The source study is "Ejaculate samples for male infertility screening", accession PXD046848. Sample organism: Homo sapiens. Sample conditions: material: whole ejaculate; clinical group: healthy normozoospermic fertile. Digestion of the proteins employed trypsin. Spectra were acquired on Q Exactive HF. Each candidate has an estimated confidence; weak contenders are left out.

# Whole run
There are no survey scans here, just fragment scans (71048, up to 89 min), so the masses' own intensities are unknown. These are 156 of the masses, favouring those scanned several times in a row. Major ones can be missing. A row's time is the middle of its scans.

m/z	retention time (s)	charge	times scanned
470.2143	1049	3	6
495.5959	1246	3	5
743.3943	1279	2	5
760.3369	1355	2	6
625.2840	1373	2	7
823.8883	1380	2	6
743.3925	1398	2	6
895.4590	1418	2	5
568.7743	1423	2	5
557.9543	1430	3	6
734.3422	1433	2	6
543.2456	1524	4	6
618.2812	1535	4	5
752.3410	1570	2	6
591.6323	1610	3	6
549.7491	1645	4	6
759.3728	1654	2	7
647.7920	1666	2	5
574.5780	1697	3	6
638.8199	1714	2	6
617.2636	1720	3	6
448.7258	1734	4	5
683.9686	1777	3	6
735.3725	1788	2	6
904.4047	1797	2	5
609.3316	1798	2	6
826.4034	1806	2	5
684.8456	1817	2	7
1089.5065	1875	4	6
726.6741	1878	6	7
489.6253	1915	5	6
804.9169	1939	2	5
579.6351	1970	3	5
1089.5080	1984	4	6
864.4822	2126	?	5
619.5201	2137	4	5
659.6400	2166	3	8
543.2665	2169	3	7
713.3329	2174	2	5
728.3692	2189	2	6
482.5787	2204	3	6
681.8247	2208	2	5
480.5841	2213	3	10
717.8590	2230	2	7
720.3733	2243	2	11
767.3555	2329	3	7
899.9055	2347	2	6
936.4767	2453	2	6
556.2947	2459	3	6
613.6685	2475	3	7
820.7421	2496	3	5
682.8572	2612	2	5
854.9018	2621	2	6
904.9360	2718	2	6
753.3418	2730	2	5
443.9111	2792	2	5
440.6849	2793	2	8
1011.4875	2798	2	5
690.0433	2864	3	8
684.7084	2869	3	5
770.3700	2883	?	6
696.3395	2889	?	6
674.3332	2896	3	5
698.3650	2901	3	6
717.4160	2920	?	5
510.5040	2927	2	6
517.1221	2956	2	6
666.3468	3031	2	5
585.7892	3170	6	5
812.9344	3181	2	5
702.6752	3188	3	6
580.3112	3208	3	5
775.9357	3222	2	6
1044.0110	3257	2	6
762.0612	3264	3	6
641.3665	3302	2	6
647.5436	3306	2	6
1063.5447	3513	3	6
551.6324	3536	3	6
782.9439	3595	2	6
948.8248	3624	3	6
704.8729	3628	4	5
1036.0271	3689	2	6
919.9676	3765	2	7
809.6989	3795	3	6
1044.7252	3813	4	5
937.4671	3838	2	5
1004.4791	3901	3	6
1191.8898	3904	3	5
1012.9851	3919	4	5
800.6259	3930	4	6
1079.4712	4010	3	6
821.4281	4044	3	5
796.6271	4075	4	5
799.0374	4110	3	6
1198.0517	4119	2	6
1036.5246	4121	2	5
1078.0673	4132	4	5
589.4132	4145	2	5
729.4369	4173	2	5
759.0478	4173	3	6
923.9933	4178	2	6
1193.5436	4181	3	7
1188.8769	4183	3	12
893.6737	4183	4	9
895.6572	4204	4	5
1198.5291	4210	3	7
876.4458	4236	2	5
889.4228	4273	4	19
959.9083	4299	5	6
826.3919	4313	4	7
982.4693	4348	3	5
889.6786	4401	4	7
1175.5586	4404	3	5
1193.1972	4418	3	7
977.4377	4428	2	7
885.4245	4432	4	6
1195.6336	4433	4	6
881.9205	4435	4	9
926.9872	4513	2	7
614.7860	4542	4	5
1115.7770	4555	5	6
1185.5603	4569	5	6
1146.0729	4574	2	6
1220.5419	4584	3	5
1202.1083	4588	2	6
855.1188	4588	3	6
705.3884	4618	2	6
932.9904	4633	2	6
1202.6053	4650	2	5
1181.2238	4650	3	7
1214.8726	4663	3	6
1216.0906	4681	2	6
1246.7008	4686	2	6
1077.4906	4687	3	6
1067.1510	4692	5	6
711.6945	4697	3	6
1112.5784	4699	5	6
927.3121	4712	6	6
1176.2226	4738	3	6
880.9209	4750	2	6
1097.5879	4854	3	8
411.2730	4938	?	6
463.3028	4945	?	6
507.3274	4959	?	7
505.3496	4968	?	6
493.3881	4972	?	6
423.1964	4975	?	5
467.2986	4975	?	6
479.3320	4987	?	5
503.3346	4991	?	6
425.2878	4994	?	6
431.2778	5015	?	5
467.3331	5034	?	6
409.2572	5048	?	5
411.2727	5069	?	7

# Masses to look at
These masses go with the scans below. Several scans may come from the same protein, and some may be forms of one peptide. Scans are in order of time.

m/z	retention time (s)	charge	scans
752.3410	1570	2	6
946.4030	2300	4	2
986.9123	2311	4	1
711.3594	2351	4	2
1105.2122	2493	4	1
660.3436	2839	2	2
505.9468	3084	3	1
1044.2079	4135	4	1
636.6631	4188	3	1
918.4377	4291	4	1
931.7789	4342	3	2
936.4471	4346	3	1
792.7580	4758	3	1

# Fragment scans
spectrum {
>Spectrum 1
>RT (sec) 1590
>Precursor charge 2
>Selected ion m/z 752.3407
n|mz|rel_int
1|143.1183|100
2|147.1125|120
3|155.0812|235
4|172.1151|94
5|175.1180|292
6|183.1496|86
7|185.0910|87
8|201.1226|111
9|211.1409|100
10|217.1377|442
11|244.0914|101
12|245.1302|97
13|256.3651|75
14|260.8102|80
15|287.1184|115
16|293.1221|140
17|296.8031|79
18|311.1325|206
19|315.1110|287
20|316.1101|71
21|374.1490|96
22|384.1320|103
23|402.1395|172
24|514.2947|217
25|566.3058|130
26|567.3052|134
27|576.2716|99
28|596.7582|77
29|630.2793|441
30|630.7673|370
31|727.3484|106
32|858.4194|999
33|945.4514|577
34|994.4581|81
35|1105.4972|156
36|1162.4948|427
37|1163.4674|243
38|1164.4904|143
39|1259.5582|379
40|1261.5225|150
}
Best candidate: MLPGC[+57.0215]SPSC[+57.0215]PLER
Estimated probability: 99%
Explained peaks: 155.0812 = int. PG; 175.1180 = y(1); 185.0910 = int. SP; 217.1377 = a(2); 245.1302 = b(2); 315.1110 = int. PGC[+57.0215]; 514.2947 = y(4); 630.2793 = y(11)^2; 858.4194 = y(7); 945.4514 = y(8); 1105.4972 = y(9); 1162.4948 = y(10); 1259.5582 = y(11)

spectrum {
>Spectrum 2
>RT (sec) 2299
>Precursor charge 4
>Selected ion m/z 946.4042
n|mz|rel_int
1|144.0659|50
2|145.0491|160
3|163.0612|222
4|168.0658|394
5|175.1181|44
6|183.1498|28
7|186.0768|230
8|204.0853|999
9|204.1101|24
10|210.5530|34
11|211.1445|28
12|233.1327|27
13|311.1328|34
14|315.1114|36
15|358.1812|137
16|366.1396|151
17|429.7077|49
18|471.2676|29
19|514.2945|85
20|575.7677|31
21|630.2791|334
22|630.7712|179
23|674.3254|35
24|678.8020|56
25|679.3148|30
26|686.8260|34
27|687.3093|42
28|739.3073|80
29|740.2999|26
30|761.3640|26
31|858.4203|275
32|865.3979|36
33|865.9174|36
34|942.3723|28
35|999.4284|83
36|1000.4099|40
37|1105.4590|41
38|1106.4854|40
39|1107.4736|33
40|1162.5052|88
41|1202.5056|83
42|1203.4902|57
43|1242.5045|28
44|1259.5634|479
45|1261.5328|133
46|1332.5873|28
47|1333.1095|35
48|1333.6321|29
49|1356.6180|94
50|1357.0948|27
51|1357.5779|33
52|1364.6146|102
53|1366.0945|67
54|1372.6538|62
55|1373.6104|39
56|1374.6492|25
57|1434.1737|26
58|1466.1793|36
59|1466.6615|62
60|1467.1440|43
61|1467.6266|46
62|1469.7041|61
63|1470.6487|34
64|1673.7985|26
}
Best candidate: N[+1054.3700]ETQHEPYPLM[+15.9949]LPGC[+57.0215]SPSC[+57.0215]PLER
Estimated probability: 90%
Explained peaks: 144.0659 = oxonium HexNAc fragment; 168.0658 = oxonium HexNAc-2H2O; 175.1181 = y(1); 183.1498 = int. PL-CO; 186.0768 = oxonium HexNAc-H2O; 204.0853 = oxonium HexNAc; 211.1445 = int. PL; 315.1114 = int. PGC[+57.0215]; 358.1812 = int. PLM[+15.9949]; 366.1396 = oxonium HexHexNAc; 429.7077 = y(7)^2; 471.2676 = int. PLM[+15.9949]L; 514.2945 = y(4); 630.2791 = y(11)^2; 674.3254 = y(5); 678.8020 = b(11)^2; 686.8260 = y(12)^2; 739.3073 = b(6); 761.3640 = y(6); 858.4203 = y(7); 865.3979 = y(15)^2; 999.4284 = b(8); 1105.4590 = y(9); 1162.5052 = y(10); 1242.5045 = y(11)-NH3; 1259.5634 = y(11); 1261.5328 = parent^3; 1364.6146 = Y0^2; 1372.6538 = y(12); 1466.1793 = Y1^2

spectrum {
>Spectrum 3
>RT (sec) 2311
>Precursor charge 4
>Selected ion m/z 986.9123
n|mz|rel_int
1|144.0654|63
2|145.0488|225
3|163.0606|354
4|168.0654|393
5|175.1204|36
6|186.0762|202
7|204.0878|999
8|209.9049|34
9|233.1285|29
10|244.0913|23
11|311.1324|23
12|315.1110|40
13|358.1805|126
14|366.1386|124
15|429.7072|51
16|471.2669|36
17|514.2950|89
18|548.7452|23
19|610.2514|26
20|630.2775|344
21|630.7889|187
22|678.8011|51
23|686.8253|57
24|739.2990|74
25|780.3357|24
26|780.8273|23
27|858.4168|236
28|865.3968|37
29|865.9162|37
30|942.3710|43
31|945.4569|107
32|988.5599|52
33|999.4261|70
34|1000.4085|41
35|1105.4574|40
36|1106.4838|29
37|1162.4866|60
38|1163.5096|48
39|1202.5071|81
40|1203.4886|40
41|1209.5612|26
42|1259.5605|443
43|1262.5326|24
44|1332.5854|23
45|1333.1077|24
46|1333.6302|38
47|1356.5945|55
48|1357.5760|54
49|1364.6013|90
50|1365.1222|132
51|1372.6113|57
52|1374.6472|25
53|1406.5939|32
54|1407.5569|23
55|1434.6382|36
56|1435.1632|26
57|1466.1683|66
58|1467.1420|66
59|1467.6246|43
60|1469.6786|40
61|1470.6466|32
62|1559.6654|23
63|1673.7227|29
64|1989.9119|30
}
Best candidate: N[+1216.4229]ETQHEPYPLM[+15.9949]LPGC[+57.0215]SPSC[+57.0215]PLER
Estimated probability: 90%
Explained peaks: 144.0654 = oxonium HexNAc fragment; 168.0654 = oxonium HexNAc-2H2O; 175.1204 = y(1); 186.0762 = oxonium HexNAc-H2O; 204.0878 = oxonium HexNAc; 244.0913 = b(2); 315.1110 = int. PGC[+57.0215]; 358.1805 = int. PLM[+15.9949]; 366.1386 = oxonium HexHexNAc; 429.7072 = y(7)^2; 471.2669 = int. PLM[+15.9949]L; 514.2950 = y(4); 548.7452 = b(9)^2; 610.2514 = b(5); 630.2775 = y(11)^2; 678.8011 = b(11)^2; 686.8253 = y(12)^2; 739.2990 = b(6); 858.4168 = y(7); 865.3968 = y(15)^2; 945.4569 = y(8); 999.4261 = b(8); 1105.4574 = y(9); 1162.4866 = y(10); 1209.5612 = b(10); 1259.5605 = y(11); 1356.5945 = b(11); 1364.6013 = Y0^2; 1372.6113 = y(12); 1466.1683 = Y1^2; 1469.6786 = b(12); 1989.9119 = y(17)

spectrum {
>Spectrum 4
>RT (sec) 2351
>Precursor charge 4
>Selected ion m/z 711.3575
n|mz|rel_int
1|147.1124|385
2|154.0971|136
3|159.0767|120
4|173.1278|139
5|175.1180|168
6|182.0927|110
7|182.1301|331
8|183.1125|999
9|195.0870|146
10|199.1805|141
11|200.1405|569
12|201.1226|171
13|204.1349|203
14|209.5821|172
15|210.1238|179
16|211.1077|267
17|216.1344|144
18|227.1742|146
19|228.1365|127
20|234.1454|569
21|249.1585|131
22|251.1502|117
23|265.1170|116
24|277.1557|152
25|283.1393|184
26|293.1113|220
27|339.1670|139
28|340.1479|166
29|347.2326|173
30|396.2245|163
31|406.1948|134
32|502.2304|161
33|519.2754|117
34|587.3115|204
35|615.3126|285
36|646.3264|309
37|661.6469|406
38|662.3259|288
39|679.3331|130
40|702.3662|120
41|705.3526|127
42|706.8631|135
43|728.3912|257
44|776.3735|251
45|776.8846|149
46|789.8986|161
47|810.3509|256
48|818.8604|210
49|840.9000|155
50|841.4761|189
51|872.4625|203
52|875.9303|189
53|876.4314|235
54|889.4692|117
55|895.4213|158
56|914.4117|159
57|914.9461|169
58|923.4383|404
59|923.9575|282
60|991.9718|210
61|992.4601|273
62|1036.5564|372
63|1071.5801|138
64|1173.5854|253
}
Best candidate: QVEYLLIHGTADDNVHFQQSAQISK at M+1
Estimated probability: 80%
Competing matches: QVEYLLIHGTADDN[+0.9840]VHFQQSAQISK (5%)
Explained peaks (best match): 147.1124 = y(1); 159.0767 = int. GT; 173.1278 = int. IS-CO; 183.1125 = int. IS-H2O; 195.0870 = int. HG; 199.1805 = int. LL-CO; 200.1405 = a(2); 201.1226 = int. IS; 210.1238 = b(2)-H2O; 211.1077 = b(2)-NH3; 216.1344 = y(2)-H2O; 227.1742 = int. LL; 228.1365 = b(2); 234.1454 = y(2); 249.1585 = int. YL-CO; 251.1502 = int. IH; 265.1170 = int. EY-CO; 277.1557 = int. YL; 293.1113 = int. EY; 339.1670 = b(3)-H2O; 340.1479 = b(3)-NH3; 347.2326 = y(3); 502.2304 = b(4)-H2O; 587.3115 = y(10)^2; 615.3126 = b(5)-H2O; 661.6469 = y(18)^3; 662.3259 = b(12)-NH3^2; 706.8631 = parent-NH3^4; 728.3912 = b(6)-H2O; 776.3735 = b(14)-H2O^2; 841.4761 = b(7)-H2O; 872.4625 = y(8)-NH3; 889.4692 = y(8); 923.4383 = y(17)^2; 991.9718 = y(18)^2; 1036.5564 = y(9); 1173.5854 = y(10)

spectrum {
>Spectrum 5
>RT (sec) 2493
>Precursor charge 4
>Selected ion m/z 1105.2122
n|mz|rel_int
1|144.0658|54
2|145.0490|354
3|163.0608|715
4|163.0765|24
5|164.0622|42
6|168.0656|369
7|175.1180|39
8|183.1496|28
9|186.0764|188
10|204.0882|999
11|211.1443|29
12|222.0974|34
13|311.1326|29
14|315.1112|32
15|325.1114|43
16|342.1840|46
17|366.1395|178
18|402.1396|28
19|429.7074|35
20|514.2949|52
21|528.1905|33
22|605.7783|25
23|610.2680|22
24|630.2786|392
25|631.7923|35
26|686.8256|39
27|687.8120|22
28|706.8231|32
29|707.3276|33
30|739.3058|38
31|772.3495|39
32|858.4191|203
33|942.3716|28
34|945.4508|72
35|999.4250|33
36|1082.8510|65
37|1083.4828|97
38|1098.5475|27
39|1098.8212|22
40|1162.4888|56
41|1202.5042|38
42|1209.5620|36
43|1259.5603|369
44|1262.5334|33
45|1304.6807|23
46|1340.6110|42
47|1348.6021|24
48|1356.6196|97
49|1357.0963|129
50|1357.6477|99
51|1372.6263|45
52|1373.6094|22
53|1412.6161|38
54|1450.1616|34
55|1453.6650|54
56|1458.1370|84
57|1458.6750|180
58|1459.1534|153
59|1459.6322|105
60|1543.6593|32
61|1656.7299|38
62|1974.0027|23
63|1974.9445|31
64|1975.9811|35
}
Best candidate: NETQHEPYPLMLPGC[+57.0215]SPSC[+57.0215]PLER with an N-glycan of about 1705 Da, composition not settled, taking the precursor as the M+1 isotope peak
Estimated probability: 90%
Explained peaks: 144.0658 = oxonium HexNAc fragment; 168.0656 = oxonium HexNAc-2H2O; 175.1180 = y(1); 183.1496 = int. PL-CO; 186.0764 = oxonium HexNAc-H2O; 204.0882 = oxonium HexNAc; 211.1443 = int. PL; 315.1112 = int. PGC[+57.0215]; 342.1840 = int. PLM; 366.1395 = oxonium HexHexNAc; 429.7074 = y(7)^2; 514.2949 = y(4); 528.1905 = oxonium Hex2HexNAc; 610.2680 = b(5); 630.2786 = y(11)^2; 686.8256 = y(12)^2; 739.3058 = b(6); 858.4191 = y(7); 945.4508 = y(8); 999.4250 = b(8); 1162.4888 = y(10); 1209.5620 = b(10); 1259.5603 = y(11); 1340.6110 = b(11); 1356.6196 = Y0^2; 1372.6263 = y(12); 1453.6650 = b(12); 1458.1370 = Y1^2

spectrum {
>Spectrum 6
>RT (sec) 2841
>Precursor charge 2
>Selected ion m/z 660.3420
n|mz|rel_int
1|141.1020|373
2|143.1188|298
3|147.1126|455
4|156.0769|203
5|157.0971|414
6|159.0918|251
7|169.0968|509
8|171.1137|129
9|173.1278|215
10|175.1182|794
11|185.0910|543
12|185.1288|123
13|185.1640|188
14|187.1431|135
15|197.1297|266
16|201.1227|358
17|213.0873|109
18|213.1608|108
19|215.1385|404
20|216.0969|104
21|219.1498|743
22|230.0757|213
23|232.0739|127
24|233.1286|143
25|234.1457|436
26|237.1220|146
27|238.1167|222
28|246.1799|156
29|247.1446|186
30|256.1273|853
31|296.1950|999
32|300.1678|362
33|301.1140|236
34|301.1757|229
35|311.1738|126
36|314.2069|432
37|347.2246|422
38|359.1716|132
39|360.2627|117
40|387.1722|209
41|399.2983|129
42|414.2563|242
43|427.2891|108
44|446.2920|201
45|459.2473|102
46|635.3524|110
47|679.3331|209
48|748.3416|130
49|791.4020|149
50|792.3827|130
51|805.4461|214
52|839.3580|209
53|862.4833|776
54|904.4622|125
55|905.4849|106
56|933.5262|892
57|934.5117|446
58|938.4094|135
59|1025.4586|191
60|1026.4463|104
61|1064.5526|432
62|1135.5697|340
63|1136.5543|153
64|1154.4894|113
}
Best candidate: SPAMAGGLFAIER
Estimated probability: 99%
Explained peaks: 157.0971 = a(2); 175.1182 = y(1); 185.0910 = b(2); 238.1167 = b(3)-H2O; 256.1273 = b(3); 359.1716 = a(4); 387.1722 = b(4); 635.3524 = y(5); 805.4461 = y(7); 862.4833 = y(8); 933.5262 = y(9); 1064.5526 = y(10)

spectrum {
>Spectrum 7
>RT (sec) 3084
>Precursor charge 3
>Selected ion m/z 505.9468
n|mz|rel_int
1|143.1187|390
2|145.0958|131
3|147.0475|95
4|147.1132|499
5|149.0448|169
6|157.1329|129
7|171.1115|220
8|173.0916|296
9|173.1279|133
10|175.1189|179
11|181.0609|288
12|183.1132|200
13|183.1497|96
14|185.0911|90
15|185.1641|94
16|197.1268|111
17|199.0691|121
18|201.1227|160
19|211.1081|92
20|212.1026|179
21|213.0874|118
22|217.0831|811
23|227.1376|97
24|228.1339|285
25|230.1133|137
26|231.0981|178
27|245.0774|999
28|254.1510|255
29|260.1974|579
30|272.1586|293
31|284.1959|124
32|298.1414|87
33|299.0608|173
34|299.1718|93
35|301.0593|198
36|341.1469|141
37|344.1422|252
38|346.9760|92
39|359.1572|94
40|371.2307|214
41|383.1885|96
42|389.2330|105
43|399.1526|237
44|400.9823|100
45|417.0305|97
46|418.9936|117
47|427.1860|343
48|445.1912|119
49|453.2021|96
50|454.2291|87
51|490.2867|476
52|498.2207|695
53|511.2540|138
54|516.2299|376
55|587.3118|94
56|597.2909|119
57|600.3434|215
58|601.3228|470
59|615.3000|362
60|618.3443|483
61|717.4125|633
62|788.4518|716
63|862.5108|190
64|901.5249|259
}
Best candidate: unidentified

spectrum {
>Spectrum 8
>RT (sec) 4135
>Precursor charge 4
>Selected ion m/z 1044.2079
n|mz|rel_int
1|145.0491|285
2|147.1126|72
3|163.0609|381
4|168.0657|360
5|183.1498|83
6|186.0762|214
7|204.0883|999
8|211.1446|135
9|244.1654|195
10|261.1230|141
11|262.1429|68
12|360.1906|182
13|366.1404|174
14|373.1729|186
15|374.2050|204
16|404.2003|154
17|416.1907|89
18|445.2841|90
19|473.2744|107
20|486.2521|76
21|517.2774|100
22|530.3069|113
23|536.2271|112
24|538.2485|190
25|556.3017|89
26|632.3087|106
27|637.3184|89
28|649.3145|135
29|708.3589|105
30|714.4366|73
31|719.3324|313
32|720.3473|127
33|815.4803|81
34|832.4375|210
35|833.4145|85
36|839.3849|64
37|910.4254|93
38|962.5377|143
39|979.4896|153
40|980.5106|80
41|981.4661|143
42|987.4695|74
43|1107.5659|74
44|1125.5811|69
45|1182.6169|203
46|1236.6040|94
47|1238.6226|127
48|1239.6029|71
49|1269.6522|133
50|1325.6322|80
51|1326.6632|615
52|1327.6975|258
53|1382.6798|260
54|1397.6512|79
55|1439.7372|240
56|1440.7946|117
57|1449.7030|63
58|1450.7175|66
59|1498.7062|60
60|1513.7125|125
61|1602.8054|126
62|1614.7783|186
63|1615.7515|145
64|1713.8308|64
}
Best candidate: no reliable match

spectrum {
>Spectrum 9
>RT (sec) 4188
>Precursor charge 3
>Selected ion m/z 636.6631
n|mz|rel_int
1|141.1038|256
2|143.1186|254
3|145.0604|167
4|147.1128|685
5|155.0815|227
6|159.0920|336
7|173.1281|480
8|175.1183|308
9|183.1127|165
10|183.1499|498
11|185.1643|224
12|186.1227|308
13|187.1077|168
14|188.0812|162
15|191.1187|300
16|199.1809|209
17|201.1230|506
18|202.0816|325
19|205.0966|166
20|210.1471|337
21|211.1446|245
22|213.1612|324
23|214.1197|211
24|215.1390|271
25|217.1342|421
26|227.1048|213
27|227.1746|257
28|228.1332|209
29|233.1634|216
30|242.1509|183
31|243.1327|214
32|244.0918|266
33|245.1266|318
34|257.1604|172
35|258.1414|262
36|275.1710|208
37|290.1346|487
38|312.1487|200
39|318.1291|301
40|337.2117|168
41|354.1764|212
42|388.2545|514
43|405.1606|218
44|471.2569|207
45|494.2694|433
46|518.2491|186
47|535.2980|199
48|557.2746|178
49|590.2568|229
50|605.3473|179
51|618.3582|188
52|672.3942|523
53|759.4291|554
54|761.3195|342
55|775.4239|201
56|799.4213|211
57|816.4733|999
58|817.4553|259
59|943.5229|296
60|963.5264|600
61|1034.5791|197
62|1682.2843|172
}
Best candidate: MWSIENIAFGSGGGLLQK
Estimated probability: 99%
Explained peaks: 147.1128 = y(1); 159.0920 = immonium W; 202.0816 = int. GSG; 228.1332 = int. GGL; 257.1604 = y(2)-H2O; 258.1414 = y(2)-NH3; 275.1710 = y(2); 290.1346 = a(2); 318.1291 = b(2); 388.2545 = y(3); 405.1606 = b(3); 518.2491 = b(4); 672.3942 = y(7); 759.4291 = y(8); 761.3195 = b(6); 799.4213 = y(9)-NH3; 816.4733 = y(9); 963.5264 = y(10); 1034.5791 = y(11)

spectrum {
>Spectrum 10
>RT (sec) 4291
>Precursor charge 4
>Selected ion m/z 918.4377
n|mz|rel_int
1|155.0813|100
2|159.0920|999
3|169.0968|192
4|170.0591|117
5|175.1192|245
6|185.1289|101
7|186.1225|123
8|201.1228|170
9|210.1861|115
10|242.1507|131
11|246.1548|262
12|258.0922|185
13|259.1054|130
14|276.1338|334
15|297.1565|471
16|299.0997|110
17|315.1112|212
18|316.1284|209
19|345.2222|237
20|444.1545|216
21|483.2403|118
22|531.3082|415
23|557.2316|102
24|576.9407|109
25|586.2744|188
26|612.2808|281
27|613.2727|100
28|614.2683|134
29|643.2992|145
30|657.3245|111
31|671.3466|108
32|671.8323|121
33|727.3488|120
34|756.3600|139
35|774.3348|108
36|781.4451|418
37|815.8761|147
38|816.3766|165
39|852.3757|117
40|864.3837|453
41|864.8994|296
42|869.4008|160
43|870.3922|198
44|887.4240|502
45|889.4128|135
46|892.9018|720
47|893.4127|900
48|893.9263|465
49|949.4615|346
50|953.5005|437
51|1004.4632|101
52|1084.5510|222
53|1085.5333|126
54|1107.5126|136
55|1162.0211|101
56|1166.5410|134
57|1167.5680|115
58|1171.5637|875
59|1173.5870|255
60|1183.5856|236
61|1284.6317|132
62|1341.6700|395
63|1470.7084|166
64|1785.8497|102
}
Best candidate: IAGTNAEVMPAQWEFQIGPC[+57.0215]EGISMGDHLWVAR
Estimated probability: 99%
Explained peaks: 155.0813 = int. GP; 159.0920 = immonium W; 169.0968 = int. PA; 175.1192 = y(1); 185.1289 = b(2); 201.1228 = int. IS; 242.1507 = b(3); 246.1548 = y(2); 258.0922 = int. PC[+57.0215]; 276.1338 = int. FQ; 297.1565 = int. PAQ; 315.1112 = int. GPC[+57.0215]; 316.1284 = int. WE; 345.2222 = y(3); 444.1545 = int. GPC[+57.0215]E; 531.3082 = y(4); 612.2808 = int. PAQWE; 657.3245 = b(7); 671.3466 = y(12)^2; 727.3488 = y(13)-NH3^2; 781.4451 = y(6); 815.8761 = y(14)^2; 816.3766 = y(14)^2 iso1; 870.3922 = b(9)-NH3; 887.4240 = b(9); 892.9018 = y(16)^2; 949.4615 = y(17)^2; 953.5005 = y(8); 1004.4632 = y(18)-H2O^2; 1084.5510 = y(9); 1166.5410 = b(12)-NH3; 1171.5637 = y(10); 1183.5856 = b(12); 1284.6317 = y(11); 1341.6700 = y(12); 1470.7084 = y(13)

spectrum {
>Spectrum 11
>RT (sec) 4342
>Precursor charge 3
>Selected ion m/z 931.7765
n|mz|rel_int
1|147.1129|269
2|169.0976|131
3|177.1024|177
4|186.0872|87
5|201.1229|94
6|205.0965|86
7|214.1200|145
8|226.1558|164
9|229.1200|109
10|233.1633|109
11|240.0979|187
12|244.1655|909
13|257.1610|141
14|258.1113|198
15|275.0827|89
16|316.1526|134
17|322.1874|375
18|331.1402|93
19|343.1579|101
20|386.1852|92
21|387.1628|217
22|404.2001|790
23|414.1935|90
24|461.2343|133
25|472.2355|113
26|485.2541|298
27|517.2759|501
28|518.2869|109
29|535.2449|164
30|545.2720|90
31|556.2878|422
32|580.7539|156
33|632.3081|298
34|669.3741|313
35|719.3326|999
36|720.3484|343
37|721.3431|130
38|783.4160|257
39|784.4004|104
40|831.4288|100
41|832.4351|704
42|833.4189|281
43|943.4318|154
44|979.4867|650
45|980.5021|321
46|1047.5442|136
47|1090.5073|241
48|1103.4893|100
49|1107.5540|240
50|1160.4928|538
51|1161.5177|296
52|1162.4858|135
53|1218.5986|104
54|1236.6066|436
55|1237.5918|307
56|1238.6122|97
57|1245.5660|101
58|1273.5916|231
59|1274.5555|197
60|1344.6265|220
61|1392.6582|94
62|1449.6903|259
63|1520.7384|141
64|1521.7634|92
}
Best candidate: AIHYALNC[+57.0215]C[+57.0215]GLAGGVEQFISDIC[+57.0215]PK
Estimated probability: 99%
Explained peaks: 147.1129 = y(1); 186.0872 = int. AGG; 201.1229 = int. IS; 214.1200 = int. GGV; 226.1558 = y(2)-H2O; 229.1200 = int. VE; 240.0979 = int. EQ-H2O; 244.1655 = y(2); 258.1113 = int. EQ; 275.0827 = int. NC[+57.0215]; 316.1526 = int. ISD; 322.1874 = b(3); 386.1852 = y(3)-H2O; 387.1628 = y(3)-NH3; 404.2001 = y(3); 472.2355 = b(8)^2; 485.2541 = b(4); 517.2759 = y(4); 545.2720 = y(9)-H2O^2; 556.2878 = b(5); 580.7539 = b(10)^2; 632.3081 = y(5); 669.3741 = b(6); 719.3326 = y(6); 783.4160 = b(7); 832.4351 = y(7); 943.4318 = b(8); 979.4867 = y(8); 1090.5073 = y(9)-NH3; 1103.4893 = b(9); 1107.5540 = y(9); 1160.4928 = b(10); 1218.5986 = y(10)-H2O; 1236.6066 = y(10); 1273.5916 = b(11); 1344.6265 = b(12); 1392.6582 = y(12); 1449.6903 = y(13); 1520.7384 = y(14)

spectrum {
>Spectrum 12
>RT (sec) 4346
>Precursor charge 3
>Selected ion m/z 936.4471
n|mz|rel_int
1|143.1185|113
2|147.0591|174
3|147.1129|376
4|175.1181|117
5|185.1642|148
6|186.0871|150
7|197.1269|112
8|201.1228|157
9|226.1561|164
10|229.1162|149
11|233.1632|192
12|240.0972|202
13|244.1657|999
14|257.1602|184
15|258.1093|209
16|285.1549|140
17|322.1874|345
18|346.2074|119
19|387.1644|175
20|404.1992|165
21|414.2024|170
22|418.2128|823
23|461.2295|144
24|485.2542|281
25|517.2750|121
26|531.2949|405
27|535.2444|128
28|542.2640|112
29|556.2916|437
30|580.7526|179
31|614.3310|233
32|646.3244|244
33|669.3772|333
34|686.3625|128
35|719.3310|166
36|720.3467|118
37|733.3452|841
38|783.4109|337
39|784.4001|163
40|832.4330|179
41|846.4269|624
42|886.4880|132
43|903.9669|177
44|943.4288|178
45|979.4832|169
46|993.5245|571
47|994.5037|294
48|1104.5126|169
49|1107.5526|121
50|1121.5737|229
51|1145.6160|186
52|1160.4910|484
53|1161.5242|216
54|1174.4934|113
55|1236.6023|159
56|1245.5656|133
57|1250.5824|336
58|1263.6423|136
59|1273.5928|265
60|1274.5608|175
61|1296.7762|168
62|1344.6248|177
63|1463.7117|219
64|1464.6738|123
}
Against scan 11, the neutral mass is about 14.01 Da heavier. Recurring here: scan 11's b(7), b(8), b(10), b(10)^2, b(11), b(12), y(1) and y(2). Moved by the same mass: scan 11's y(3) to 418.2128, y(4) to 531.2949, y(5) to 646.3244, y(6) to 733.3452, y(9) to 1121.5737.
Best candidate: AIHYALNC[+57.0215]C[+57.0215]GLAGGVEQFISDIC[+71.0371]PK
Estimated probability: 90%
Explained peaks: 147.1129 = y(1); 186.0871 = int. AGG; 201.1228 = int. IS; 226.1561 = y(2)-H2O; 229.1162 = int. VE; 240.0972 = int. EQ-H2O; 244.1657 = y(2); 258.1093 = int. EQ; 285.1549 = int. AGGV; 322.1874 = b(3); 418.2128 = y(3); 485.2542 = b(4); 531.2949 = y(4); 556.2916 = b(5); 580.7526 = b(10)^2; 646.3244 = y(5); 669.3772 = b(6); 733.3452 = y(6); 783.4109 = b(7); 846.4269 = y(7); 943.4288 = b(8); 993.5245 = y(8); 1121.5737 = y(9); 1160.4910 = b(10); 1273.5928 = b(11); 1344.6248 = b(12); 1463.7117 = y(13)

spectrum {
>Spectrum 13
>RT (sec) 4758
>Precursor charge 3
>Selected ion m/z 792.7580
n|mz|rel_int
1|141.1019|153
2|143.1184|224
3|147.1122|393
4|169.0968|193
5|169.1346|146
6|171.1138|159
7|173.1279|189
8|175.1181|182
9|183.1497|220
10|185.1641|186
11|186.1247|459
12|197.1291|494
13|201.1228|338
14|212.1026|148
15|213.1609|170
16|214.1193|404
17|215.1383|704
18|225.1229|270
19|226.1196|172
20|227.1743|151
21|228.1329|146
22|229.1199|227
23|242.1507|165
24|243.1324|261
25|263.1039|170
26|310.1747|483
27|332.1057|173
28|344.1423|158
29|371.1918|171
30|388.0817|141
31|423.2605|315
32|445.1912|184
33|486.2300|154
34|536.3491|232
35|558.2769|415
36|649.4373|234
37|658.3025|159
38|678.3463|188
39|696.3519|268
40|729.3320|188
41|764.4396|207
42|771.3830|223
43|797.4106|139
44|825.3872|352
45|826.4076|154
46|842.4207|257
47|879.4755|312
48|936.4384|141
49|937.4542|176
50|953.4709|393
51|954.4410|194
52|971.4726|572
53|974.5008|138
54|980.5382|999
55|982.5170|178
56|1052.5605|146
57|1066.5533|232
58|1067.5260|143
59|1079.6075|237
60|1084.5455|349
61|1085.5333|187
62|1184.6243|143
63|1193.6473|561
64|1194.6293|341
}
Best candidate: ELDDKLEQLVNVTDDLLIYK
Estimated probability: 99%
Explained peaks: 147.1122 = y(1); 173.1279 = int. VT-CO; 185.1641 = int. LV-CO; 186.1247 = int. VN-CO; 201.1228 = int. VT; 213.1609 = int. LV; 214.1193 = int. VN; 215.1383 = a(2); 225.1229 = b(2)-H2O; 227.1743 = int. LL; 229.1199 = int. LD; 242.1507 = int. QL; 243.1324 = b(2); 310.1747 = y(2); 371.1918 = int. LEQ; 423.2605 = y(3); 445.1912 = int. TDDL; 486.2300 = b(8)^2; 536.3491 = y(4); 649.4373 = y(5); 696.3519 = b(6)-H2O; 825.3872 = b(7)-H2O; 879.4755 = y(7); 953.4709 = b(8)-H2O; 954.4410 = b(8)-NH3; 971.4726 = b(8); 980.5382 = y(8); 1066.5533 = b(9)-H2O; 1067.5260 = b(9)-NH3; 1079.6075 = y(9); 1084.5455 = b(9); 1193.6473 = y(10)

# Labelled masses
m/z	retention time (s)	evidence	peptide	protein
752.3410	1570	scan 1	MLPGC[+57.0215]SPSC[+57.0215]PLER	ACP3
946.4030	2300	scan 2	N[+1054.3700]ETQHEPYPLM[+15.9949]LPGC[+57.0215]SPSC[+57.0215]PLER	ACP3
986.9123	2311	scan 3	N[+1216.4229]ETQHEPYPLM[+15.9949]LPGC[+57.0215]SPSC[+57.0215]PLER	ACP3
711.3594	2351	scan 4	QVEYLLIHGTADDNVHFQQSAQISK at M+1 (uncertain)	DPP4
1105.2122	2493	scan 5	NETQHEPYPLMLPGC[+57.0215]SPSC[+57.0215]PLER, glycosylated (about 1705 Da of glycan, composition uncertain), taking the precursor as the M+1 isotope peak	ACP3
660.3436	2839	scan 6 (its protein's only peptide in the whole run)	SPAMAGGLFAIER	GALNT7 (rests on one peptide)
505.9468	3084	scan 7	unknown	-
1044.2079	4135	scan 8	unknown	-
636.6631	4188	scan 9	MWSIENIAFGSGGGLLQK	NAMPT
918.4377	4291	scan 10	IAGTNAEVMPAQWEFQIGPC[+57.0215]EGISMGDHLWVAR	GLUL
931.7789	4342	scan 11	AIHYALNC[+57.0215]C[+57.0215]GLAGGVEQFISDIC[+57.0215]PK	CD9
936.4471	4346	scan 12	AIHYALNC[+57.0215]C[+57.0215]GLAGGVEQFISDIC[+71.0371]PK	CD9
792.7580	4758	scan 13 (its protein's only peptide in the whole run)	ELDDKLEQLVNVTDDLLIYK	TEKT1 (rests on one peptide)

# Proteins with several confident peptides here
- Scans 1, 2, 3 and 5: 2 peptides of Prostatic acid phosphatase (ACP3, P15309). These scans cover residues 333-355 of its 386 residues.